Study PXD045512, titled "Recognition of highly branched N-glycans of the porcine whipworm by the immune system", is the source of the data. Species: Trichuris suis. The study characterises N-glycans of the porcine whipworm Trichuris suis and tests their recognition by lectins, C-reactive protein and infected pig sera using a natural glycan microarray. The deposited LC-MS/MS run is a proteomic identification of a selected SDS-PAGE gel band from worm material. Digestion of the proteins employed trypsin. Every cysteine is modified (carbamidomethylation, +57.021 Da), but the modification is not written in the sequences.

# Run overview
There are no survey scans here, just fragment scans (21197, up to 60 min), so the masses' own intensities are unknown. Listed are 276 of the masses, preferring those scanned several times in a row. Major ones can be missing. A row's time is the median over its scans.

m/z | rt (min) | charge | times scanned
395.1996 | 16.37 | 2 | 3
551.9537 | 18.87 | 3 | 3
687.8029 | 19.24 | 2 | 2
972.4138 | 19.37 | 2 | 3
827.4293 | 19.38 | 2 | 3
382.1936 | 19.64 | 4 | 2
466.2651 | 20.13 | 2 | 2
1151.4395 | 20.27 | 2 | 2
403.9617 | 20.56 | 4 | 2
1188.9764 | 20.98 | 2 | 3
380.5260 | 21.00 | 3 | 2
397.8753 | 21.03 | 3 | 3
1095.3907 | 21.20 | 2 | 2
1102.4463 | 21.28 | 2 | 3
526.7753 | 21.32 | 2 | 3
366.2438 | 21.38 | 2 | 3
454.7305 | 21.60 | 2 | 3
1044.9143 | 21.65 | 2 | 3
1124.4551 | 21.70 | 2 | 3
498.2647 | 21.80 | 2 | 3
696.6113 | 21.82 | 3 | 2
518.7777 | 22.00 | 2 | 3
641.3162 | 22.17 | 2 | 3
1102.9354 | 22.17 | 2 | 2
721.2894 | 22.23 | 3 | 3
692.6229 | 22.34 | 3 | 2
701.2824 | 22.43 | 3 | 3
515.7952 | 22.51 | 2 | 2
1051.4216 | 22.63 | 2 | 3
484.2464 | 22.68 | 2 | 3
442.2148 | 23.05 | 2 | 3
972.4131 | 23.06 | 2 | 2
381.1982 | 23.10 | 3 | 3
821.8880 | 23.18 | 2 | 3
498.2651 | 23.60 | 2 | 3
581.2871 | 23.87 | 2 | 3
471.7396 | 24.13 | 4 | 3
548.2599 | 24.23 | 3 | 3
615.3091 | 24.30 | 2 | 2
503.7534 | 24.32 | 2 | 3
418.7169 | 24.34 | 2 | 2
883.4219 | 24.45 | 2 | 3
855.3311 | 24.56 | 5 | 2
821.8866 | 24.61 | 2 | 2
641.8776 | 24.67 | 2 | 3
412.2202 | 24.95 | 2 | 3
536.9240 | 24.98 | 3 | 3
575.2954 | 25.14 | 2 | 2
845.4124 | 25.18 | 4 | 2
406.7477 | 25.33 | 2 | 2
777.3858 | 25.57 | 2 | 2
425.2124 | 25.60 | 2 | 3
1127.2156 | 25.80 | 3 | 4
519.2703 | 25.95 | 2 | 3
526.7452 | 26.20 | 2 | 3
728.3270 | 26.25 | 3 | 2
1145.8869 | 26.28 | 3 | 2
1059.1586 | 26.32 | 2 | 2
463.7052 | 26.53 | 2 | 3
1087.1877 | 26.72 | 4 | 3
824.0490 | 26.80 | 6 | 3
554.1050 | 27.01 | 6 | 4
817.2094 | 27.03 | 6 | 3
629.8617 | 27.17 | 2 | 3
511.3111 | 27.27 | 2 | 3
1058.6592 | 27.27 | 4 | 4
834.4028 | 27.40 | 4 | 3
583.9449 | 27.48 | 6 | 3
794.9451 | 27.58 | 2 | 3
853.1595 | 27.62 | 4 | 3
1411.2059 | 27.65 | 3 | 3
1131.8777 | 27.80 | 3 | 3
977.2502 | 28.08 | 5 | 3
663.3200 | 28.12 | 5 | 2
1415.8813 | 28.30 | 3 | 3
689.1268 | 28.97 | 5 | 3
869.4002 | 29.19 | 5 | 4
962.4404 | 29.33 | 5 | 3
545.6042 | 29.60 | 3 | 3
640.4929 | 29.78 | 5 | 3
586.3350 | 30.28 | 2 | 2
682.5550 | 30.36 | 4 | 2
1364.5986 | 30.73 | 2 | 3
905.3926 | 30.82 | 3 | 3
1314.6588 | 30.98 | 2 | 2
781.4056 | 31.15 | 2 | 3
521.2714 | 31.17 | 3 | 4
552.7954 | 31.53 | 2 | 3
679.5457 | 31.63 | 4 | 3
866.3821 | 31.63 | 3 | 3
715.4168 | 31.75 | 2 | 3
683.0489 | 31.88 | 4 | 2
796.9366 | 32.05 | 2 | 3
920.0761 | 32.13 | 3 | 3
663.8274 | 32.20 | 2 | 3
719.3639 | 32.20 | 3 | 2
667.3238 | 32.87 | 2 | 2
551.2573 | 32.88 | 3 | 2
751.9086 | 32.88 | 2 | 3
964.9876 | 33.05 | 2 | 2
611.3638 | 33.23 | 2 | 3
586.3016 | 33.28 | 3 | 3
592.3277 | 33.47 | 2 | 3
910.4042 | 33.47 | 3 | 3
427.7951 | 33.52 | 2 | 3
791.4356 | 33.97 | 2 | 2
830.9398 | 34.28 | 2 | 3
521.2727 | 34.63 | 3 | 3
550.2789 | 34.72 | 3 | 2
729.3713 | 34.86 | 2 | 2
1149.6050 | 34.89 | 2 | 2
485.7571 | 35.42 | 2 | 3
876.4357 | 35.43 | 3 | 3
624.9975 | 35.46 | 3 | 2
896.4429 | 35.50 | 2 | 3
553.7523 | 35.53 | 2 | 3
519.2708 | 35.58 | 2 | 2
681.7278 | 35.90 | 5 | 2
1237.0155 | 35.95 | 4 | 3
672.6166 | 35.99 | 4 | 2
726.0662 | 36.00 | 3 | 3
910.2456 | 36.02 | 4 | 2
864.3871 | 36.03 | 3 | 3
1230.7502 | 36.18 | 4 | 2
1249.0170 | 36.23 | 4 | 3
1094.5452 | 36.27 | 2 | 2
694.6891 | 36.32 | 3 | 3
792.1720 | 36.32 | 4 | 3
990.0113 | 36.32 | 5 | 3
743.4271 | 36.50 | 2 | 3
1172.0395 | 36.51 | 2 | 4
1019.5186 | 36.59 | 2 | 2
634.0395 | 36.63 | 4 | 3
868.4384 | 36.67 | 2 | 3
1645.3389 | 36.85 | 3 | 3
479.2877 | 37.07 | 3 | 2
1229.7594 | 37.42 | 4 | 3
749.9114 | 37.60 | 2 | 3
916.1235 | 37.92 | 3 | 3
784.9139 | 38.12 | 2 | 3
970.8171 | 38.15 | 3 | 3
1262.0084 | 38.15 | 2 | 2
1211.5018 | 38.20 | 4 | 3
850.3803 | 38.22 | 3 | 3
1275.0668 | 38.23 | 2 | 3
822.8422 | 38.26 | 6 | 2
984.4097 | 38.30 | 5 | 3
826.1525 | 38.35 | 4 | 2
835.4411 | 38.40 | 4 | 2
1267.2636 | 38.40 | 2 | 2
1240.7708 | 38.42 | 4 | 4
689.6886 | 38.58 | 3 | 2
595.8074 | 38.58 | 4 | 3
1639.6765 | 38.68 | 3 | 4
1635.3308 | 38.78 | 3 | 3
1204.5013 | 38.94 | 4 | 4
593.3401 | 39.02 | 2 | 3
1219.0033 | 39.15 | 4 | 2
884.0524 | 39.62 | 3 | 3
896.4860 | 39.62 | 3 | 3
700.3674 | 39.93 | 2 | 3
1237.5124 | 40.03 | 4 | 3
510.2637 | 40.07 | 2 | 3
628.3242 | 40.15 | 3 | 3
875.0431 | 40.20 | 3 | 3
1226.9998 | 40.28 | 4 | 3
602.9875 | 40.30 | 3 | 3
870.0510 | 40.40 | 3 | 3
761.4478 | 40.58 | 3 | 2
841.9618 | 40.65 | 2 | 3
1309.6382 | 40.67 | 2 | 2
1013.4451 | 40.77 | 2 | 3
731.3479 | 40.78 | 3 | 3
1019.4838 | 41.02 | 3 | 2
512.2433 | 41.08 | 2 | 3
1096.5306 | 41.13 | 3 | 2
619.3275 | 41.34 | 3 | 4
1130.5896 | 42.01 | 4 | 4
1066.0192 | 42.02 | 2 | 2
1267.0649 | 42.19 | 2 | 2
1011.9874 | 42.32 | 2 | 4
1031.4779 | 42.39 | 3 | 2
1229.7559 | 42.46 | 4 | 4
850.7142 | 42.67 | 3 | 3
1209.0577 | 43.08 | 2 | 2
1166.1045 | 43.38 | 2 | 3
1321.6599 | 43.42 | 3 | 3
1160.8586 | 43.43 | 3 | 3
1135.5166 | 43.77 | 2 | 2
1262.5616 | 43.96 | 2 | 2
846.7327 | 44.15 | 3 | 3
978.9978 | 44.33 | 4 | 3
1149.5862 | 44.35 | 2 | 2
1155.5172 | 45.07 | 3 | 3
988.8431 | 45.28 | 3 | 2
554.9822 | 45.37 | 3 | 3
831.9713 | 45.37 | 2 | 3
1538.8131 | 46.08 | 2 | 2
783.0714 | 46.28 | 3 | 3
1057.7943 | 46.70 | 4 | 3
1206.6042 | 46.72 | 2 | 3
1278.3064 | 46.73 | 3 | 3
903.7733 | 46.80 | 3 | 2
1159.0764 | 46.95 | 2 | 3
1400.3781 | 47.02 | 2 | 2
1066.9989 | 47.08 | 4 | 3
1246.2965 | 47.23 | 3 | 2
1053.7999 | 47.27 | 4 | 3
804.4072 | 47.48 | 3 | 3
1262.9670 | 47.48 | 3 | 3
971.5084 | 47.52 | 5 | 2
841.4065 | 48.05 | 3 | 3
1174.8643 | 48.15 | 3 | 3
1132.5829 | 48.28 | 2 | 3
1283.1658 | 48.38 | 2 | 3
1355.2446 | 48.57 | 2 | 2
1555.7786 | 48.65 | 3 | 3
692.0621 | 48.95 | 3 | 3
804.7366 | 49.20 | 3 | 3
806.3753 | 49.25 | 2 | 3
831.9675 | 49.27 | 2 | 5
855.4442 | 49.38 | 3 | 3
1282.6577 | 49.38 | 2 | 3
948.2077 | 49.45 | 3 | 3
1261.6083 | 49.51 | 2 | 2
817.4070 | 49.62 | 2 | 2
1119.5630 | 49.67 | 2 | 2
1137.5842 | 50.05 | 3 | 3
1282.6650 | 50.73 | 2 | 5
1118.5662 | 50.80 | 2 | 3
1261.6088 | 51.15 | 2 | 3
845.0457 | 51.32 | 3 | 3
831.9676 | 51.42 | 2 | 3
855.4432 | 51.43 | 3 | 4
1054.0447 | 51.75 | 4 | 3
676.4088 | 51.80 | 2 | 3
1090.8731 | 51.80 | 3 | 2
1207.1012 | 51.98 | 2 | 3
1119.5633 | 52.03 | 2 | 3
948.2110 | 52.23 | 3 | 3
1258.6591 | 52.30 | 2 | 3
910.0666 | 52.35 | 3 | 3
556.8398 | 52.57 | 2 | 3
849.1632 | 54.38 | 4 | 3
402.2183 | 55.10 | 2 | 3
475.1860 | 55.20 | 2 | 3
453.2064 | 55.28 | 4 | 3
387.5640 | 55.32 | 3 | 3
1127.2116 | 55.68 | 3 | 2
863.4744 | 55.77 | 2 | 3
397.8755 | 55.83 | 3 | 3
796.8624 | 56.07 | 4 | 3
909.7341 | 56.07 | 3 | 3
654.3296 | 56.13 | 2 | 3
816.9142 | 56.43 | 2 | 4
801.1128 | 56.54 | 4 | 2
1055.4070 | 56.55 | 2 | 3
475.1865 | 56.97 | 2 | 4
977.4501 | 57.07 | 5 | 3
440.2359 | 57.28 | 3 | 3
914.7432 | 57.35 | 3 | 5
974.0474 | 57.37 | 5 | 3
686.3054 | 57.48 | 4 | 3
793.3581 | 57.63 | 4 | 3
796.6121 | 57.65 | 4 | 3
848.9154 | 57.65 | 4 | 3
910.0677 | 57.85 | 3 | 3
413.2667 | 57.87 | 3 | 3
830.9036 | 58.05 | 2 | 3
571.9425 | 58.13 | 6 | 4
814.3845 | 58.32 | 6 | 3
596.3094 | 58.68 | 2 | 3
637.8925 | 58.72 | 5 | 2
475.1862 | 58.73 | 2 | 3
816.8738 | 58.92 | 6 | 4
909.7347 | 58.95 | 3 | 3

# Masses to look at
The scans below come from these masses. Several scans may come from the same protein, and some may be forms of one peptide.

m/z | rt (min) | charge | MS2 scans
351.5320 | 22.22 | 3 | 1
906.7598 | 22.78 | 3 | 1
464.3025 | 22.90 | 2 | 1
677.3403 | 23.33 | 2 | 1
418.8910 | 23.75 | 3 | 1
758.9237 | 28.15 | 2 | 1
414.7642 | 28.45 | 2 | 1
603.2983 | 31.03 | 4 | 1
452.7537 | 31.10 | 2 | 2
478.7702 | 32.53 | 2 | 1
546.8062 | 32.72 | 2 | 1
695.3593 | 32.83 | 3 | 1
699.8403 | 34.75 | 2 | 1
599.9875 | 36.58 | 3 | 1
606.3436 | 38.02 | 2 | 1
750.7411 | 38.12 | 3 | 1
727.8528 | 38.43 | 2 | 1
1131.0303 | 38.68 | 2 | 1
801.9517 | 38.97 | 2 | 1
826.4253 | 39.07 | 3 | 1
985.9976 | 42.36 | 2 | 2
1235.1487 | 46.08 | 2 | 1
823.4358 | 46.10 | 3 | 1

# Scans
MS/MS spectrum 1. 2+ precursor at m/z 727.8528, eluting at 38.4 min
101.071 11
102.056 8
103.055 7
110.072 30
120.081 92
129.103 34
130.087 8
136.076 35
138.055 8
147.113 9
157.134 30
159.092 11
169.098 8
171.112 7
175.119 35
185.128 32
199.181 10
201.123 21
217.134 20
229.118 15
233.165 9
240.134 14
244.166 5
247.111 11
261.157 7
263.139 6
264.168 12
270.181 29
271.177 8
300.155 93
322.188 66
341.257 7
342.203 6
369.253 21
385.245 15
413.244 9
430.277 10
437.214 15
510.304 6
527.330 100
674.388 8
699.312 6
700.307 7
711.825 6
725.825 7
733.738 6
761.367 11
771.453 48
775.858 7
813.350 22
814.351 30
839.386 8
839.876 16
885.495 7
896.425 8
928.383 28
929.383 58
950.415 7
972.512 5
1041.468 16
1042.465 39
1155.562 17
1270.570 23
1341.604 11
Interpretation: IADLIDNFDDFR as its M+1 isotope
Certainty: secure
Protein: Adenylosuccinate synthetase (M514_18485, A0A085NIP0)
Assigned peaks: 120.081 = immonium F, 157.134 = a2, 175.119 = y1, 185.128 = b2, 300.155 = b3, 322.188 = y2, 342.203 = internal DLI, 385.245 = a4, 413.244 = b4, 437.214 = y3, 699.312 = y5, 813.350 = y6, 814.351 = y6+i, 928.383 = y7, 929.383 = y7+i, 1041.468 = y8, 1042.465 = y8+i

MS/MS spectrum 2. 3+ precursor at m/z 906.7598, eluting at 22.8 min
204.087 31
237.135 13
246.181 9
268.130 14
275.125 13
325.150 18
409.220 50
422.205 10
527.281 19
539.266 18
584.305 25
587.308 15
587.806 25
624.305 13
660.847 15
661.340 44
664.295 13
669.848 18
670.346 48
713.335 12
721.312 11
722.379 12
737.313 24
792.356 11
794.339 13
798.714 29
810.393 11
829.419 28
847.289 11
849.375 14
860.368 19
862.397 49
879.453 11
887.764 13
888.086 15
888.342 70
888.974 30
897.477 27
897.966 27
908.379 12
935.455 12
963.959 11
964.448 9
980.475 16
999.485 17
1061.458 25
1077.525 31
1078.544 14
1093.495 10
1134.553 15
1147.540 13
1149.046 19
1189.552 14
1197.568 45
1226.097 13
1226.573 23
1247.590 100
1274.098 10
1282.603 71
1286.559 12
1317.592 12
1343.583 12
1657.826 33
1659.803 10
Interpretation: GPP(+15.99)GPP(+15.99)GEAGPDGPAGKP(+15.99)GPP(+15.99)GPEGPPGEK
Certainty: favoured
Protein: Nematode cuticle collagen N-terminal domain-containing protein (M513_06980, A0A085M4I9), if the peptide is right
Assigned peaks: 268.130 = b3, 325.150 = b4, 422.205 = b5, 527.281 = y5, 539.266 = y11^2, 584.305 = y6, 624.305 = y13^2, 713.335 = y7, 721.312 = b8, 792.356 = b9, 810.393 = y8, 829.419 = y18^2, 849.375 = b10, 935.455 = y20^2, 963.959 = y21^2, 980.475 = y10, 999.485 = y22^2, 1061.458 = b12, 1077.525 = y11, 1134.553 = y12, 1149.046 = y25^2, 1197.568 = y26^2, 1226.097 = y27^2, 1247.590 = y13, 1274.098 = y28-NH3^2, 1282.603 = y28^2, 1286.559 = b15, 1343.583 = b16, 1657.826 = y18

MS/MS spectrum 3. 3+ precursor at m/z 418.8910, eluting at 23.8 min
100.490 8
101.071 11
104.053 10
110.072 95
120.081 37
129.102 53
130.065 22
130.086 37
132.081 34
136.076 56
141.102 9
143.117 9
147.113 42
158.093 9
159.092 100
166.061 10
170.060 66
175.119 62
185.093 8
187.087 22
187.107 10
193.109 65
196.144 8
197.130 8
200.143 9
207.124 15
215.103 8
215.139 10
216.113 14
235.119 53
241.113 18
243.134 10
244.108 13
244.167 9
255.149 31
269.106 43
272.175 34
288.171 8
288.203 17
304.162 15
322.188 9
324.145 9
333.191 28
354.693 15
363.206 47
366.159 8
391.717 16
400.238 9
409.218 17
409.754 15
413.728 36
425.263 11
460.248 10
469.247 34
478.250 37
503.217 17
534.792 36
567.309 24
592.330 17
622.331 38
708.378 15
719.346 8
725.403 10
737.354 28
Interpretation: WIETPAERPR
Certainty: secure
Protein: Dihydropteridine reductase (M513_03041, A0A085MFC1)
Assigned peaks: 158.093 = y1-NH3, 159.092 = immonium W, 175.119 = y1, 255.149 = y2-NH3, 272.175 = y2, 354.693 = y6-NH3^2, 363.206 = y6^2, 413.728 = y7^2, 469.247 = y8-H2O^2, 478.250 = y8^2, 534.792 = y9^2, 708.378 = y6-NH3, 725.403 = y6

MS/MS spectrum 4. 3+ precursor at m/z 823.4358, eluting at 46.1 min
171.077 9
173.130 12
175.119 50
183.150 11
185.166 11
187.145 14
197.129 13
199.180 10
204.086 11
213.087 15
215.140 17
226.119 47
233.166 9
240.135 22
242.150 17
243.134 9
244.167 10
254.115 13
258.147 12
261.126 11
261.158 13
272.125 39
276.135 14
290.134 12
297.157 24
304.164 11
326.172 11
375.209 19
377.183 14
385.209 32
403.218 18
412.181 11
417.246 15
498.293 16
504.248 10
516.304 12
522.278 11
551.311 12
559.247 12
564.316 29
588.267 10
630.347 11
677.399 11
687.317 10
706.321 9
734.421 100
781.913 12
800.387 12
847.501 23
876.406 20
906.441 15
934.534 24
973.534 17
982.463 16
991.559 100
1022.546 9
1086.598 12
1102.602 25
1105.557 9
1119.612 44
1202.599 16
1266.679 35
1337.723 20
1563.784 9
Interpretation: TSTILQFDPQAFQGSIGLFLER
Certainty: secure
Protein: Leucine Rich repeat-containing domain protein (M513_01740, A0A085MJ33)
Assigned peaks: 171.077 = b2-H2O, 175.119 = y1, 187.145 = internal TI-CO, 197.129 = internal TI-H2O, 213.087 = internal DP, 215.140 = internal TI, 226.119 = internal PQ, 233.166 = internal LF-CO, 240.135 = internal GSI-H2O, 242.150 = internal LQ, 243.134 = internal LE, 258.147 = internal GSI, 261.158 = internal LF, 272.125 = b3-H2O, 276.135 = internal QF, 290.134 = b3, 297.157 = internal PQA, 304.164 = y2, 385.209 = b4-H2O, 403.218 = b4, 412.181 = internal DPQA, 417.246 = y3, 498.293 = b5-H2O, 504.248 = internal LQFD, 516.304 = b5, 551.311 = y10-H2O^2, 564.316 = y4, 677.399 = y5, 734.421 = y6, 781.913 = y14^2, 847.501 = y7, 906.441 = b8, 934.534 = y8, 973.534 = y9-H2O, 991.559 = y9, 1102.602 = y10-NH3, 1119.612 = y10, 1202.599 = b11, 1266.679 = y11, 1337.723 = y12

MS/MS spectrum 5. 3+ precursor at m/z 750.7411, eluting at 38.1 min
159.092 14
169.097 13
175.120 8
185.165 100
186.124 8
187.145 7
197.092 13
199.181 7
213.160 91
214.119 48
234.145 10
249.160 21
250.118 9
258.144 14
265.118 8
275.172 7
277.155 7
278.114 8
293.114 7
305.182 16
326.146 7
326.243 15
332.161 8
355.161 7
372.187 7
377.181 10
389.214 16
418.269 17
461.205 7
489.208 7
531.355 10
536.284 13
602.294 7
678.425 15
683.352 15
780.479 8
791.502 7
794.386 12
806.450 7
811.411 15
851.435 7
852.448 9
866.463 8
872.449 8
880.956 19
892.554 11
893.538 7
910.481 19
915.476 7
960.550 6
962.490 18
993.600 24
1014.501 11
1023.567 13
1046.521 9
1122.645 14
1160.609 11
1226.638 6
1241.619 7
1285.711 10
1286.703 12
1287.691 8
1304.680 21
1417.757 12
Interpretation: VIIYGGTGALGSHLVQFFNQK as its M+1 isotope
Certainty: secure
Protein: Dihydropteridine reductase (M513_03041, A0A085MFC1)
Assigned peaks: 185.165 = a2, 213.160 = b2, 249.160 = internal IY-CO, 258.144 = y2-NH3, 275.172 = y2, 277.155 = internal IY, 278.114 = internal YGG, 326.243 = b3, 372.187 = y3-NH3, 389.214 = y3, 536.284 = y4, 683.352 = y5, 794.386 = y6-NH3, 811.411 = y6, 852.448 = y16^2, 872.449 = y17-NH3^2, 880.956 = y17^2, 910.481 = y7, 962.490 = y18^2, 1023.567 = y8, 1160.609 = y9, 1304.680 = y11, 1417.757 = y12

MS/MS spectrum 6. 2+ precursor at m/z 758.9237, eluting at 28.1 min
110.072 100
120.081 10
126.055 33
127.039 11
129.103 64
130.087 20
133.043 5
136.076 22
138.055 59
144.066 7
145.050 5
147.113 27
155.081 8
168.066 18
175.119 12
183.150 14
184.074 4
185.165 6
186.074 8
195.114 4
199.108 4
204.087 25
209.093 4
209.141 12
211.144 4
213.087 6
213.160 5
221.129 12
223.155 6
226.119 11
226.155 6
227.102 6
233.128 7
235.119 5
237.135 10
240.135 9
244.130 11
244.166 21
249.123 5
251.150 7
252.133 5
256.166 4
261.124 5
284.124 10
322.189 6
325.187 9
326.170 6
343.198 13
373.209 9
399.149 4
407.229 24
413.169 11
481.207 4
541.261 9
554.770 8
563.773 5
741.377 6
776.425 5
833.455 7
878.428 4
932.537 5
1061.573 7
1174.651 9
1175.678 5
Interpretation: DKVIEVGQQIPYK
Certainty: probable
Protein: Abnormal cell migration protein 18-like fibronectin type I domain-containing protein (M513_12537, A0A085LNQ7)
Assigned peaks: 129.103 = y1-H2O, 130.087 = y1-NH3, 136.076 = immonium Y, 147.113 = y1, 226.119 = b2-H2O, 227.102 = b2-NH3, 244.130 = b2, 325.187 = b3-H2O, 326.170 = b3-NH3, 343.198 = b3, 407.229 = y3, 776.425 = y6, 833.455 = y7, 932.537 = y8, 1061.573 = y9, 1174.651 = y10

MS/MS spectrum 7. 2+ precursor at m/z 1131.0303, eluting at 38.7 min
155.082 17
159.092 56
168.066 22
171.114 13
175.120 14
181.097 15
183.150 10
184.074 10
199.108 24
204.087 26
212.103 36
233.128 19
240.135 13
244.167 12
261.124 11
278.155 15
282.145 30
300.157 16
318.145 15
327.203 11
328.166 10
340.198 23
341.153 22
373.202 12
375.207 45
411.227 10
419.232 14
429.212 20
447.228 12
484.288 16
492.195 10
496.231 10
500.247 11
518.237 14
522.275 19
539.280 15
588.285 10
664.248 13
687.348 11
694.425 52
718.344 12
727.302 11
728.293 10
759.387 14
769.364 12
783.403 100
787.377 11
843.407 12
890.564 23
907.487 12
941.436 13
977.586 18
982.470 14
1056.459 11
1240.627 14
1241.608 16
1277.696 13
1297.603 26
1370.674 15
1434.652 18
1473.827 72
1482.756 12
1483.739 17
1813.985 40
Interpretation: SDPFGCILESGEAIPFGATYK as its M+2 isotope
Certainty: favoured
Protein: Abnormal cell migration protein 18-like fibronectin type I domain-containing protein (M513_12537, A0A085LNQ7), if the peptide is right
Assigned peaks: 411.227 = y3, 539.280 = y5, 664.248 = b6, 783.403 = y7, 1240.627 = y12, 1482.756 = y14

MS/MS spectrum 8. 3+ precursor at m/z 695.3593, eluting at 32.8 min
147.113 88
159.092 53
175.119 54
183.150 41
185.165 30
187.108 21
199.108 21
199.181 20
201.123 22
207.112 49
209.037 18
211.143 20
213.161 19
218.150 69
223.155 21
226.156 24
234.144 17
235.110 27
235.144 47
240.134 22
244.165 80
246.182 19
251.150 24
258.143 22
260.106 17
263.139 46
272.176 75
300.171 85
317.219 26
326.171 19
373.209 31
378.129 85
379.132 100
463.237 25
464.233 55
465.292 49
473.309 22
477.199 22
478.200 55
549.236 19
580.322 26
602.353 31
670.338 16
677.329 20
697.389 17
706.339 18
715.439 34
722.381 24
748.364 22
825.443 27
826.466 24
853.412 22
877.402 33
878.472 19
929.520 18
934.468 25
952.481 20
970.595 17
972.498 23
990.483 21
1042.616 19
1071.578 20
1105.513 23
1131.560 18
Interpretation: YADDKIFVCQQLEGGIVK as its M+1 isotope
Certainty: secure
Protein: Abnormal cell migration protein 18-like fibronectin type I domain-containing protein (M513_12537, A0A085LNQ7)
Assigned peaks: 147.113 = y1, 207.112 = a2, 235.110 = b2, 246.182 = y2, 473.309 = y5, 602.353 = y6, 706.339 = b6, 715.439 = y7, 826.466 = y8-NH3, 853.412 = b7, 934.468 = b8-H2O, 952.481 = b8

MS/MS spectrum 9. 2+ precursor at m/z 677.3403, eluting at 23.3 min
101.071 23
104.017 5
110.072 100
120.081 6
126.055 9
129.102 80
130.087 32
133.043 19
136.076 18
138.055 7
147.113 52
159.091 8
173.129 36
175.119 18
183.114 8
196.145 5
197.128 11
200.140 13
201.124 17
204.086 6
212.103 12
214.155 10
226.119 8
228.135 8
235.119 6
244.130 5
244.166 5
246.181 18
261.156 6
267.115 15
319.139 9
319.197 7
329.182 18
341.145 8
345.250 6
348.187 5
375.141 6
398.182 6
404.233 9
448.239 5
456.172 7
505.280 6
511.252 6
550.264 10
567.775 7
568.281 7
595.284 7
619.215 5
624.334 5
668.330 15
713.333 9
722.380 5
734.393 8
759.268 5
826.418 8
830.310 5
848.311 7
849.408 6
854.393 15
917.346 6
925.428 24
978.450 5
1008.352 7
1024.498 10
Interpretation: QLSTHYIYSNK
Certainty: probable
Protein: EB domain-containing protein (M513_00504, A0A085MNL5)
Assigned peaks: 101.071 = a1, 110.072 = immonium H, 129.102 = y1-H2O, 130.087 = y1-NH3, 136.076 = immonium Y, 147.113 = y1, 214.155 = a2, 244.130 = y2-NH3, 261.156 = y2, 329.182 = b3, 348.187 = y3, 511.252 = y4, 550.264 = b5-NH3, 595.284 = b10-H2O^2, 624.334 = y5, 713.333 = b6-NH3
Probable co-eluting peptide: TVQVAGEGYETAK [z=2] - 201.124 = b2, 319.197 = y3, 448.239 = y4, 854.393 = y8, 925.428 = y9, 1024.498 = y10

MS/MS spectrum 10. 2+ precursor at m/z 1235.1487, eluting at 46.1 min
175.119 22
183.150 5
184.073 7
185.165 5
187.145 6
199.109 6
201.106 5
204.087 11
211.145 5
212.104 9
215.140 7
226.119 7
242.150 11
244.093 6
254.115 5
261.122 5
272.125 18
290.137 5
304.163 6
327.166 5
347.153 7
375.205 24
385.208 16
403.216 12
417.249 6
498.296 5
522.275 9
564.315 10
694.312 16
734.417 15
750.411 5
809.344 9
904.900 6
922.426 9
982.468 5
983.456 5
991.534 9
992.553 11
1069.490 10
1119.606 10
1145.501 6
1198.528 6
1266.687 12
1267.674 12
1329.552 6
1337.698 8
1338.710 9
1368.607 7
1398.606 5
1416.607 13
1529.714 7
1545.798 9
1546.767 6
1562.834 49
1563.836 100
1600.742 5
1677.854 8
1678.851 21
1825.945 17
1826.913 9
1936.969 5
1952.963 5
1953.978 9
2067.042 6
Interpretation: TSTILQFDPQAFQGSIGLFLER as its M+1 isotope
Certainty: favoured
Also possible: TSTILQFDPQAFQ(+0.98)GSIGLFLER [outside chance]
A deamidated peptide is hard to tell from a heavier isotope of the unmodified one.
Protein: Leucine Rich repeat-containing domain protein (M513_01740, A0A085MJ33)
Assigned peaks for the first candidate: 175.119 = y1, 272.125 = b3-H2O, 290.137 = b3, 304.163 = y2, 385.208 = b4-H2O, 403.216 = b4, 417.249 = y3, 498.296 = b5-H2O, 564.315 = y4, 734.417 = y6, 1119.606 = y10, 1266.687 = y11, 1337.698 = y12, 1338.710 = y12+i, 1545.798 = y14-NH3, 1562.834 = y14, 1563.836 = y14+i, 1677.854 = y15, 1678.851 = y15+i, 1952.963 = y17, 1953.978 = y17+i

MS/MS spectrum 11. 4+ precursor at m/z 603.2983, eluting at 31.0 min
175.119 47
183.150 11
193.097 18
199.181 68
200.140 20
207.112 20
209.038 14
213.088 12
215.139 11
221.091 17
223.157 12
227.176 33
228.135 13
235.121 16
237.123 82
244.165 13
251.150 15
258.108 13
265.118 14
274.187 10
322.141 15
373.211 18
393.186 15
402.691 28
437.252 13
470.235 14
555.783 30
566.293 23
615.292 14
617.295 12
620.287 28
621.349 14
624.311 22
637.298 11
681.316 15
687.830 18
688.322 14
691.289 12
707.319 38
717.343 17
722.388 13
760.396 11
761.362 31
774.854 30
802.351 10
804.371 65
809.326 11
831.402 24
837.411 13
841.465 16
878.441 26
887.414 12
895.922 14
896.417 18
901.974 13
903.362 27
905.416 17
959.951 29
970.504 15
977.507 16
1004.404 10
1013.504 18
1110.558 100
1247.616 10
Interpretation: ILTYGAELDADHPGFKDEVYR as its M+1 isotope
Certainty: secure
Protein: phenylalanine 4-monooxygenase (M514_07318, A0A085NFT6)
Assigned peaks: 175.119 = y1, 199.181 = a2, 227.176 = b2, 258.108 = internal GAE, 322.141 = internal TYG, 437.252 = y3, 470.235 = y7-NH3^2, 555.783 = y9^2, 566.293 = y4, 624.311 = y10^2, 681.316 = y5, 717.343 = y12^2, 774.854 = y13^2, 831.402 = y14^2, 887.414 = y15-NH3^2, 895.922 = y15^2, 896.417 = y15^2+i, 959.951 = y17^2, 1013.504 = y8, 1110.558 = y9, 1247.616 = y10

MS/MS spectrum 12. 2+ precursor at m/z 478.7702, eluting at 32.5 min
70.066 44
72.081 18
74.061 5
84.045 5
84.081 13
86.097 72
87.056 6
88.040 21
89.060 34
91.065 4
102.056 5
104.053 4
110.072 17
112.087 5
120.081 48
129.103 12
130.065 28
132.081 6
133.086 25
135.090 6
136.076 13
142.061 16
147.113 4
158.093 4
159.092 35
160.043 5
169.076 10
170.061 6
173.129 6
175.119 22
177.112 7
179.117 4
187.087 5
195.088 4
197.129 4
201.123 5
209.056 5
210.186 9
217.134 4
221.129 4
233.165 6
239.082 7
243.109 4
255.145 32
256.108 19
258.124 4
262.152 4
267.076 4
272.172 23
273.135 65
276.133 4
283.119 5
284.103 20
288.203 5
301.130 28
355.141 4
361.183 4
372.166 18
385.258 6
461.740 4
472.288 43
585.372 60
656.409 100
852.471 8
Interpretation: NWALSIPR
Certainty: secure
Protein: phenylalanine 4-monooxygenase (M514_07318, A0A085NFT6)
Assigned peaks: 70.066 = immonium P, 86.097 = immonium L/I, 87.056 = a1, 112.087 = immonium R-NH3, 158.093 = y1-NH3, 159.092 = immonium W, 173.129 = internal LS-CO, 175.119 = y1, 201.123 = internal LS, 255.145 = y2-NH3, 258.124 = internal WA, 272.172 = y2, 273.135 = a2, 283.119 = b2-H2O, 284.103 = b2-NH3, 301.130 = b2, 355.141 = b3-NH3, 372.166 = b3, 385.258 = y3, 472.288 = y4, 585.372 = y5, 656.409 = y6

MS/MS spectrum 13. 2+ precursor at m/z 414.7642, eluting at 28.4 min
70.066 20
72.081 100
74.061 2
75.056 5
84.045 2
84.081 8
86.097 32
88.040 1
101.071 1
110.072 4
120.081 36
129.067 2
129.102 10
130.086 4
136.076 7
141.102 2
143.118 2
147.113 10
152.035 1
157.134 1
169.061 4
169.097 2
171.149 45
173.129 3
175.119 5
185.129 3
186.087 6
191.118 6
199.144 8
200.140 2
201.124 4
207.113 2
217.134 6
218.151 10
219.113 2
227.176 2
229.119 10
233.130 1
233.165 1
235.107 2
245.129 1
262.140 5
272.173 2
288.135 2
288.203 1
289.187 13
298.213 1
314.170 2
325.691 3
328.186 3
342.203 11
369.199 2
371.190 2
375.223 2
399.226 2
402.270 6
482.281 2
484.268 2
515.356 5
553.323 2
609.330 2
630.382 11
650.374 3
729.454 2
Interpretation: VVDLLAAK
Certainty: secure
Protein: Adenylosuccinate synthetase (M514_18485, A0A085NIP0)
Assigned peaks: 72.081 = immonium V, 84.081 = immonium K-NH3, 86.097 = immonium L/I, 88.040 = immonium D, 129.102 = y1-H2O, 130.086 = y1-NH3, 147.113 = y1, 157.134 = internal LA-CO, 171.149 = a2, 185.129 = internal LA, 199.144 = b2, 200.140 = y2-H2O, 201.124 = y2-NH3, 218.151 = y2, 227.176 = internal LL, 229.119 = internal DL, 289.187 = y3, 298.213 = internal LLA, 314.170 = b3, 328.186 = internal VDL, 342.203 = internal DLL, 402.270 = y4, 515.356 = y5, 630.382 = y6, 729.454 = y7

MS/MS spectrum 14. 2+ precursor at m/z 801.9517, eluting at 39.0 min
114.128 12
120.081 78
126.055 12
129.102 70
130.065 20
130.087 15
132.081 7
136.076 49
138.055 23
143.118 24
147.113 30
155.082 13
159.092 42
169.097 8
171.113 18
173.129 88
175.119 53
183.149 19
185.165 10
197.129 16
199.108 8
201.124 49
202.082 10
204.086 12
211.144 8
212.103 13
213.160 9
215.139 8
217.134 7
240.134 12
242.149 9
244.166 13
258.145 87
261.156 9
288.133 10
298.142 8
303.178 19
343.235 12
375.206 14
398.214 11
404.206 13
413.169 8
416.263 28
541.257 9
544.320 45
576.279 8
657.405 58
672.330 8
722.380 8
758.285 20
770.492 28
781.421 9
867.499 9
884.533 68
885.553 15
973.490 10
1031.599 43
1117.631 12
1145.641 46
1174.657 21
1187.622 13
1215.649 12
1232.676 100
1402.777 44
Interpretation: SIGLSNFNLLQLQR
Certainty: secure
Protein: NADP-dependent oxidoreductase domain-containing protein (M514_10771, A0A085MYJ9)
Assigned peaks: 120.081 = immonium F, 143.118 = internal IG-CO, 171.113 = internal IG, 173.129 = a2, 175.119 = y1, 201.124 = b2, 202.082 = internal SN, 240.134 = b3-H2O, 242.149 = internal LQ, 258.145 = b3, 303.178 = y2, 375.206 = internal FNL, 416.263 = y3, 544.320 = y4, 657.405 = y5, 770.492 = y6, 867.499 = y7-NH3, 884.533 = y7, 1031.599 = y8, 1145.641 = y9, 1215.649 = y10-NH3, 1232.676 = y10, 1402.777 = y12

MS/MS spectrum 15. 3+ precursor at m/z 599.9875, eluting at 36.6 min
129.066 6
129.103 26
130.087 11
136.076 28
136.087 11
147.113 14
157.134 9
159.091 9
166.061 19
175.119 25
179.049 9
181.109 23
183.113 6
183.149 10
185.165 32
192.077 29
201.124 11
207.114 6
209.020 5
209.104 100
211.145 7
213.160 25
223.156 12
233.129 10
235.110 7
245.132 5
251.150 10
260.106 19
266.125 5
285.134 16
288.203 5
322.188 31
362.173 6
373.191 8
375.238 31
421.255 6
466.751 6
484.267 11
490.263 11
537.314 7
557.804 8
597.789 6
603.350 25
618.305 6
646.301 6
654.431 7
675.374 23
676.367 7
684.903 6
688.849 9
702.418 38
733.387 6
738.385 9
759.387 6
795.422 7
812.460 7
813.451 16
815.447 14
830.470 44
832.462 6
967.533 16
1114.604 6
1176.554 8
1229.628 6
Interpretation: AHIVFDFHQVIDSLR as its M+1 isotope
Certainty: secure
Protein: Adenylosuccinate synthetase (M514_18485, A0A085NIP0)
Assigned peaks: 175.119 = y1, 181.109 = a2, 183.113 = internal SL-H2O, 185.165 = internal IV-CO, 201.124 = internal SL, 209.104 = b2, 213.160 = internal IV, 223.156 = internal HI-CO, 251.150 = internal HI, 266.125 = internal HQ, 285.134 = internal FH, 288.203 = y2, 322.188 = b3, 362.173 = internal VFD, 375.238 = y3, 421.255 = b4, 484.267 = y8^2, 490.263 = y4, 557.804 = y9^2, 603.350 = y5, 688.849 = y11^2, 702.418 = y6, 738.385 = y12^2, 812.460 = y7-H2O, 813.451 = y7-NH3, 830.470 = y7, 967.533 = y8, 1114.604 = y9, 1229.628 = y10

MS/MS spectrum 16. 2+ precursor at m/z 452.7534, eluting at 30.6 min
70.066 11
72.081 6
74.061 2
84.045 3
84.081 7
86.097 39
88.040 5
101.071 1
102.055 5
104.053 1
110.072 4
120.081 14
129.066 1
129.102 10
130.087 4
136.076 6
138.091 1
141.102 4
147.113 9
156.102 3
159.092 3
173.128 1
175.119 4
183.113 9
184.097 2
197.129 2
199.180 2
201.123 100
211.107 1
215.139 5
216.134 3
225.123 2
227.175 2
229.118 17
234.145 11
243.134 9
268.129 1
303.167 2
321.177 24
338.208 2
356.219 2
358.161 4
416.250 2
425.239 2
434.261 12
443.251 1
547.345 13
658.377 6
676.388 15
Interpretation: EVELMRK
Certainty: outside chance
Protein: Protein kinase domain-containing protein (M513_02715, A0A085NH69), if the peptide is right
Assigned peaks: 72.081 = immonium V, 84.045 = immonium E-H2O, 84.081 = immonium K-NH3, 86.097 = immonium L/I, 102.055 = a1, 104.053 = immonium M, 129.102 = y1-H2O, 130.087 = y1-NH3, 147.113 = y1, 201.123 = a2, 211.107 = b2-H2O, 215.139 = internal EL-CO, 225.123 = internal EL-H2O, 229.118 = b2, 243.134 = internal EL, 358.161 = b3, 434.261 = y3, 547.345 = y4, 658.377 = y5-H2O, 676.388 = y5

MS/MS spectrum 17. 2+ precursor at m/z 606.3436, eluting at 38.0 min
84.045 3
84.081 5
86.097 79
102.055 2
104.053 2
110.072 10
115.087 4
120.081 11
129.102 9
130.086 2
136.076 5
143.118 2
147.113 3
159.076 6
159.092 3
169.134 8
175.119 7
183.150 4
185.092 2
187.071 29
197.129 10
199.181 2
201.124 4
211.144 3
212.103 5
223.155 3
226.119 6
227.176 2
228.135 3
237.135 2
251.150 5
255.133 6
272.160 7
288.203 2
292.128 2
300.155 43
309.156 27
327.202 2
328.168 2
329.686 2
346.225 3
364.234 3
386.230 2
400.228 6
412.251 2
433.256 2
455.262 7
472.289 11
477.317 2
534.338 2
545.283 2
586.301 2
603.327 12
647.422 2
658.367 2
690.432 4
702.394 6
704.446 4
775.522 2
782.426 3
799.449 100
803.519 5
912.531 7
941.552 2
Interpretation: DALLPVMPSLR
Certainty: secure
Protein: Leucine Rich repeat-containing domain protein (M513_01740, A0A085MJ33)
Assigned peaks: 86.097 = immonium L/I, 104.053 = immonium M, 159.076 = a2, 169.134 = internal PV-CO, 175.119 = y1, 183.150 = internal LP-CO, 185.092 = internal PS, 187.071 = b2, 197.129 = internal PV, 199.181 = internal LL-CO, 201.124 = internal SL, 211.144 = internal LP, 227.176 = internal LL, 272.160 = a3, 288.203 = y2, 300.155 = b3, 328.168 = internal PVM, 400.228 = y7^2, 455.262 = y4-NH3, 472.289 = y4, 586.301 = y5-NH3, 603.327 = y5, 702.394 = y6, 782.426 = y7-NH3, 799.449 = y7, 912.531 = y8

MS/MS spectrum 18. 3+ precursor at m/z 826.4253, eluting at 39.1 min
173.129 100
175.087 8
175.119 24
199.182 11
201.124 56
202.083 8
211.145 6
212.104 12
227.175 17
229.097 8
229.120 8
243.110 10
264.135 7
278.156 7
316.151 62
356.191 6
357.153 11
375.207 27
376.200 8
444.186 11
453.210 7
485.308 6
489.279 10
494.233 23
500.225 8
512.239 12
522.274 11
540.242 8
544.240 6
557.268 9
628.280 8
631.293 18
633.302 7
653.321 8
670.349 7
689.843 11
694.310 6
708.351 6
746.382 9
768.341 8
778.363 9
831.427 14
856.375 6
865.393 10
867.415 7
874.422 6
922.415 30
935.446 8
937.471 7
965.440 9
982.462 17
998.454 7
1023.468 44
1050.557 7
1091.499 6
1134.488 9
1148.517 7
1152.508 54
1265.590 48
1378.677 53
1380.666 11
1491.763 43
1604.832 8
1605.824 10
Interpretation: SLDLSNNQIILLETGSFHGFDR as its M+1 isotope
Certainty: probable
Also possible: SLDLSN(+0.98)NQIILLETGSFHGFDR [outside chance]
A deamidated peptide is hard to tell from a heavier isotope of the unmodified one.
Protein: Leucine Rich repeat-containing domain protein (M513_01740, A0A085MJ33)
Assigned peaks for the first candidate: 173.129 = a2, 175.119 = y1, 199.182 = internal II-CO, 201.124 = b2, 202.083 = internal SN, 227.175 = internal II, 229.120 = internal LD, 243.110 = internal NQ, 316.151 = b3, 356.191 = internal NQI, 357.153 = internal NNQ, 444.186 = internal SNNQ, 494.233 = y4, 512.239 = y9^2, 631.293 = y5, 633.302 = y11^2, 689.843 = y12^2, 746.382 = y13^2, 778.363 = y6, 865.393 = y7, 922.415 = y8, 1023.468 = y9, 1134.488 = y10-H2O, 1152.508 = y10, 1265.590 = y11, 1378.677 = y12, 1491.763 = y13, 1604.832 = y14, 1605.824 = y14+i

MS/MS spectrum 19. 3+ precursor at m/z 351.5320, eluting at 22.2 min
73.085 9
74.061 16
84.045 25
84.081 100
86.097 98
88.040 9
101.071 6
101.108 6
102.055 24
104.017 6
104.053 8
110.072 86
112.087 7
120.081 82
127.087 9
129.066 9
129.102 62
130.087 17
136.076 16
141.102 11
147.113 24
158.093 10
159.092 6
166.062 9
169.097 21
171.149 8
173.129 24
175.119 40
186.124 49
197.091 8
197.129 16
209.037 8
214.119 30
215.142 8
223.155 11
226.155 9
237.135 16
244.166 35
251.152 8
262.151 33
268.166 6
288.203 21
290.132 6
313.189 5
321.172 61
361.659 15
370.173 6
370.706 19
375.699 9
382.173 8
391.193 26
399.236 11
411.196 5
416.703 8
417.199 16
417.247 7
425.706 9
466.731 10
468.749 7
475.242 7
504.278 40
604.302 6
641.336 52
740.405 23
Interpretation: VNVVHIESR
Certainty: secure
Protein: phenylalanine 4-monooxygenase (M514_07318, A0A085NFT6)
Assigned peaks: 84.045 = immonium E-H2O, 86.097 = immonium L/I, 102.055 = immonium E, 110.072 = immonium H, 112.087 = immonium R-NH3, 158.093 = y1-NH3, 175.119 = y1, 186.124 = a2, 197.091 = b2-NH3, 214.119 = b2, 223.155 = internal HI-CO, 237.135 = internal VH, 251.152 = internal HI, 262.151 = y2, 313.189 = b3, 321.172 = y5^2, 370.706 = y6^2, 391.193 = y3, 468.749 = y8-NH3^2, 504.278 = y4, 641.336 = y5, 740.405 = y6

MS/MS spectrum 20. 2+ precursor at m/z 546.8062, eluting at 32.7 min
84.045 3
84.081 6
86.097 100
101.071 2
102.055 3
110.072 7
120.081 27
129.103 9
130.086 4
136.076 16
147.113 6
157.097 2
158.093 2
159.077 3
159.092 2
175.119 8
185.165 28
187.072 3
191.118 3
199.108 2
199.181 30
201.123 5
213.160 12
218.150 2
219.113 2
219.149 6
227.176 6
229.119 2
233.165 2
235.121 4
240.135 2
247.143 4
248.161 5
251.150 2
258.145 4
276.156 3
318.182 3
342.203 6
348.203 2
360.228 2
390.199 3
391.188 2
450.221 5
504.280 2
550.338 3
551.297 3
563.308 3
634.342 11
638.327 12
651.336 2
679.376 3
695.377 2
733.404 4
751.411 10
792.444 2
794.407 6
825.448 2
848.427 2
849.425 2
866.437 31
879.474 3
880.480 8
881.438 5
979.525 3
Interpretation: LIDISQTFR
Certainty: secure
Protein: Abnormal cell migration protein 18-like fibronectin type I domain-containing protein (M513_12537, A0A085LNQ7)
Assigned peaks: 84.045 = immonium Q-NH3, 86.097 = immonium L/I, 101.071 = immonium Q, 120.081 = immonium F, 158.093 = y1-NH3, 175.119 = y1, 199.181 = a2, 201.123 = internal IS, 227.176 = b2, 229.119 = internal ID, 342.203 = b3, 551.297 = y4, 638.327 = y5, 733.404 = y6-H2O, 751.411 = y6, 848.427 = y7-H2O, 866.437 = y7, 979.525 = y8
Probable co-eluting peptide: LVFVALSDTK [z=2] - 147.113 = y1, 213.160 = b2, 248.161 = y2, 360.228 = b3, 450.221 = y4, 563.308 = y5, 634.342 = y6, 880.480 = y8

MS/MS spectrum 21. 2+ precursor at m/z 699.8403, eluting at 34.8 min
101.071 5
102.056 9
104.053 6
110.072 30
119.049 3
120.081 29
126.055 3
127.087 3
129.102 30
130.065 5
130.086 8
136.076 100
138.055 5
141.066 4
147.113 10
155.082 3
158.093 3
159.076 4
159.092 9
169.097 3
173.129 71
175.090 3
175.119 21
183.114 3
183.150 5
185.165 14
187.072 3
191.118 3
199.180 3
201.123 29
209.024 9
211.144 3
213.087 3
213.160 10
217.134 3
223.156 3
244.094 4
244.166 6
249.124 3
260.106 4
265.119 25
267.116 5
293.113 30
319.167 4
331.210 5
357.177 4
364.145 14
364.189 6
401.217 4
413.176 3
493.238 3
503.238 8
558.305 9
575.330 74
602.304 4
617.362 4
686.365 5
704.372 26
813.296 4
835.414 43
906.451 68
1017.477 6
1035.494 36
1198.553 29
Interpretation: SIYEAMEPFGVR
Certainty: secure
Protein: Abnormal cell migration protein 18-like fibronectin type I domain-containing protein (M513_12537, A0A085LNQ7)
Assigned peaks: 102.056 = immonium E, 104.053 = immonium M, 120.081 = immonium F, 136.076 = immonium Y, 158.093 = y1-NH3, 173.129 = a2, 175.119 = y1, 183.114 = b2-H2O, 201.123 = b2, 265.119 = internal YE-CO, 293.113 = internal YE, 331.210 = y3, 364.189 = b3, 401.217 = internal PFGV, 558.305 = y5-NH3, 575.330 = y5, 686.365 = y6-H2O, 704.372 = y6, 835.414 = y7, 906.451 = y8, 1017.477 = y9-H2O, 1035.494 = y9, 1198.553 = y10

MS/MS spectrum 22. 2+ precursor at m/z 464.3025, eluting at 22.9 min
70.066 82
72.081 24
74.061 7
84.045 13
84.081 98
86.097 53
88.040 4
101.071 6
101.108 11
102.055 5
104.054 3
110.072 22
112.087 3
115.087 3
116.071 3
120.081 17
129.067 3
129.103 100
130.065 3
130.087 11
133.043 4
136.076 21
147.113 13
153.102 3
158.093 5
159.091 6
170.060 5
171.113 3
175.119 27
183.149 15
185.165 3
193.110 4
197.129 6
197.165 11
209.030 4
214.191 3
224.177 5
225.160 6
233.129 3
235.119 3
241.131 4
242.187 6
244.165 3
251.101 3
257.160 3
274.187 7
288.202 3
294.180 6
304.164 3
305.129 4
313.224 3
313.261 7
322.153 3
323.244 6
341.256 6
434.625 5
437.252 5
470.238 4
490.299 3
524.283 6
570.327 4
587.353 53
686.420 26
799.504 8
Interpretation: KIVPTTLR
Certainty: secure
Protein: Ferric-chelate reductase 1 (M513_08110, A0A085M1H3)
Assigned peaks: 70.066 = immonium P, 72.081 = immonium V, 74.061 = immonium T, 84.081 = immonium K-NH3, 86.097 = immonium L/I, 101.108 = a1, 112.087 = immonium R-NH3, 158.093 = y1-NH3, 175.119 = y1, 197.129 = internal VP, 214.191 = a2, 224.177 = b2-H2O, 225.160 = b2-NH3, 242.187 = b2, 288.202 = y2, 294.180 = y5^2, 313.261 = a3, 323.244 = b3-H2O, 341.256 = b3, 490.299 = y4, 570.327 = y5-NH3, 587.353 = y5, 686.420 = y6, 799.504 = y7

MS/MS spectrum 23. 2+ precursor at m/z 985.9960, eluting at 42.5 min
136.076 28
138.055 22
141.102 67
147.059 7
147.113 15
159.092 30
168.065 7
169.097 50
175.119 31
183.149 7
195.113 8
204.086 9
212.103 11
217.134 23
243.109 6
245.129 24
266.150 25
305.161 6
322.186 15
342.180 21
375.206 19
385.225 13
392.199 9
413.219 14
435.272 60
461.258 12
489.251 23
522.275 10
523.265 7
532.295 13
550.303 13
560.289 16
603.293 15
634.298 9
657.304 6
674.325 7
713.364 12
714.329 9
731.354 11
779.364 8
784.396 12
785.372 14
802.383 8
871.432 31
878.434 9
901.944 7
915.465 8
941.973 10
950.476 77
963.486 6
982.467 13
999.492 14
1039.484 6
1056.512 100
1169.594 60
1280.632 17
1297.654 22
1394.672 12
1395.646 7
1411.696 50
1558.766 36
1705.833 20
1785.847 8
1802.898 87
Interpretation: APPFFNQLGQSAYDIFR
Certainty: secure
Protein: Uncharacterized protein (M513_07507, A0A085M332)
Assigned peaks: 136.076 = immonium Y, 141.102 = a2, 169.097 = b2, 175.119 = y1, 195.113 = internal PP, 217.134 = internal PF-CO, 243.109 = internal NQ, 245.129 = internal PF, 266.150 = b3, 305.161 = y2-NH3, 322.186 = y2, 342.180 = internal PPF, 385.225 = a4, 392.199 = internal PFF, 413.219 = b4, 435.272 = y3, 489.251 = internal PPFF, 532.295 = y4-H2O, 550.303 = y4, 560.289 = b5, 603.293 = internal PPFFN, 634.298 = internal PFFNQ, 657.304 = b6-NH3, 674.325 = b6, 713.364 = y5, 731.354 = internal PPFFNQ, 784.396 = y6, 785.372 = b7-NH3, 802.383 = b7, 871.432 = y7, 901.944 = y15^2, 915.465 = b8, 941.973 = y16-NH3^2, 950.476 = y16^2, 982.467 = y8-NH3, 999.492 = y8, 1039.484 = y9-NH3, 1056.512 = y9, 1169.594 = y10, 1280.632 = y11-NH3, 1297.654 = y11, 1394.672 = y12-NH3, 1411.696 = y12, 1558.766 = y13, 1705.833 = y14, 1785.847 = y15-NH3, 1802.898 = y15

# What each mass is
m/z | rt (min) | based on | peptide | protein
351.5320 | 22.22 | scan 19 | VNVVHIESR | phenylalanine 4-monooxygenase (A0A085NFT6)
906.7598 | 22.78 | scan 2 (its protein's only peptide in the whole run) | GPP(+15.99)GPP(+15.99)GEAGPDGPAGKP(+15.99)GPP(+15.99)GPEGPPGEK (uncertain) | Nematode cuticle collagen N-terminal domain-containing protein (A0A085M4I9), if the peptide is right (rests on one peptide)
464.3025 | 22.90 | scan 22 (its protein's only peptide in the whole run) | KIVPTTLR | Ferric-chelate reductase 1 (A0A085M1H3) (rests on one peptide)
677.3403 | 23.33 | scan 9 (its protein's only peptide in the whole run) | QLSTHYIYSNK | EB domain-containing protein (A0A085MNL5) (rests on one peptide)
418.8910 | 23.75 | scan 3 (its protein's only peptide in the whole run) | WIETPAERPR | Dihydropteridine reductase (A0A085MFC1) (rests on one peptide)
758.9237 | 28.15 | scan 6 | DKVIEVGQQIPYK | Abnormal cell migration protein 18-like fibronectin type I domain-containing protein (A0A085LNQ7)
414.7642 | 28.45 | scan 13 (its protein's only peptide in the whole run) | VVDLLAAK | Adenylosuccinate synthetase (A0A085NIP0) (rests on one peptide)
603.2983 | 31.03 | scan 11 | ILTYGAELDADHPGFKDEVYR as its M+1 isotope | phenylalanine 4-monooxygenase (A0A085NFT6)
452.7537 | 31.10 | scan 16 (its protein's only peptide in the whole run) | EVELMRK (only a guess) | Protein kinase domain-containing protein (A0A085NH69), if the peptide is right (rests on one peptide)
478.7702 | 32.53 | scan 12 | NWALSIPR | phenylalanine 4-monooxygenase (A0A085NFT6)
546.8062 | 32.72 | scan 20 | LIDISQTFR | Abnormal cell migration protein 18-like fibronectin type I domain-containing protein (A0A085LNQ7)
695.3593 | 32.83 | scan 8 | YADDKIFVCQQLEGGIVK as its M+1 isotope | Abnormal cell migration protein 18-like fibronectin type I domain-containing protein (A0A085LNQ7)
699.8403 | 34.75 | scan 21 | SIYEAMEPFGVR | Abnormal cell migration protein 18-like fibronectin type I domain-containing protein (A0A085LNQ7)
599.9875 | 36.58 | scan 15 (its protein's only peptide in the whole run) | AHIVFDFHQVIDSLR as its M+1 isotope | Adenylosuccinate synthetase (A0A085NIP0) (rests on one peptide)
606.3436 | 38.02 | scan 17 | DALLPVMPSLR | Leucine Rich repeat-containing domain protein (A0A085MJ33)
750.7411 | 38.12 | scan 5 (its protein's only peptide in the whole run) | VIIYGGTGALGSHLVQFFNQK as its M+1 isotope | Dihydropteridine reductase (A0A085MFC1) (rests on one peptide)
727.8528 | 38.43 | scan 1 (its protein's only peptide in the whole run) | IADLIDNFDDFR as its M+1 isotope | Adenylosuccinate synthetase (A0A085NIP0) (rests on one peptide)
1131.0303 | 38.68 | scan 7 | SDPFGCILESGEAIPFGATYK as its M+2 isotope (uncertain) | Abnormal cell migration protein 18-like fibronectin type I domain-containing protein (A0A085LNQ7), if the peptide is right
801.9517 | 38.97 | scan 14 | SIGLSNFNLLQLQR | NADP-dependent oxidoreductase domain-containing protein (A0A085MYJ9)
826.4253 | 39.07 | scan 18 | SLDLSNNQIILLETGSFHGFDR as its M+1 isotope | Leucine Rich repeat-containing domain protein (A0A085MJ33)
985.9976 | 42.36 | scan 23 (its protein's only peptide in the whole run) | APPFFNQLGQSAYDIFR | Uncharacterized protein (A0A085M332) (rests on one peptide)
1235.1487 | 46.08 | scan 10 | TSTILQFDPQAFQGSIGLFLER as its M+1 isotope (uncertain) | Leucine Rich repeat-containing domain protein (A0A085MJ33)
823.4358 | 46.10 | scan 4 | TSTILQFDPQAFQGSIGLFLER | Leucine Rich repeat-containing domain protein (A0A085MJ33)

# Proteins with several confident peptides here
- Scans 1, 13 and 15: 3 peptides of Adenylosuccinate synthetase (M514_18485, A0A085NIP0). These scans cover residues 39-46, 139-153 and 184-195 of its 353 residues.
- Scans 3 and 5: 2 peptides of Dihydropteridine reductase (M513_03041, A0A085MFC1). These scans cover residues 7-27 and 241-250 of its 862 residues.
- Scans 4, 10, 17 and 18: 3 peptides of Leucine Rich repeat-containing domain protein (M513_01740, A0A085MJ33). These scans cover residues 113-134 and 219-251 of its 540 residues.
- Scans 6, 8, 20 and 21: 4 peptides of Abnormal cell migration protein 18-like fibronectin type I domain-containing protein (M513_12537, A0A085LNQ7). These scans cover residues 99-111, 216-224, 312-329 and 340-351 of its 353 residues. Scan 7 may belong here too.
- Scans 11, 12 and 19: 3 peptides of phenylalanine 4-monooxygenase (M514_07318, A0A085NFT6). These scans cover residues 143-151, 218-238 and 484-491 of its 548 residues.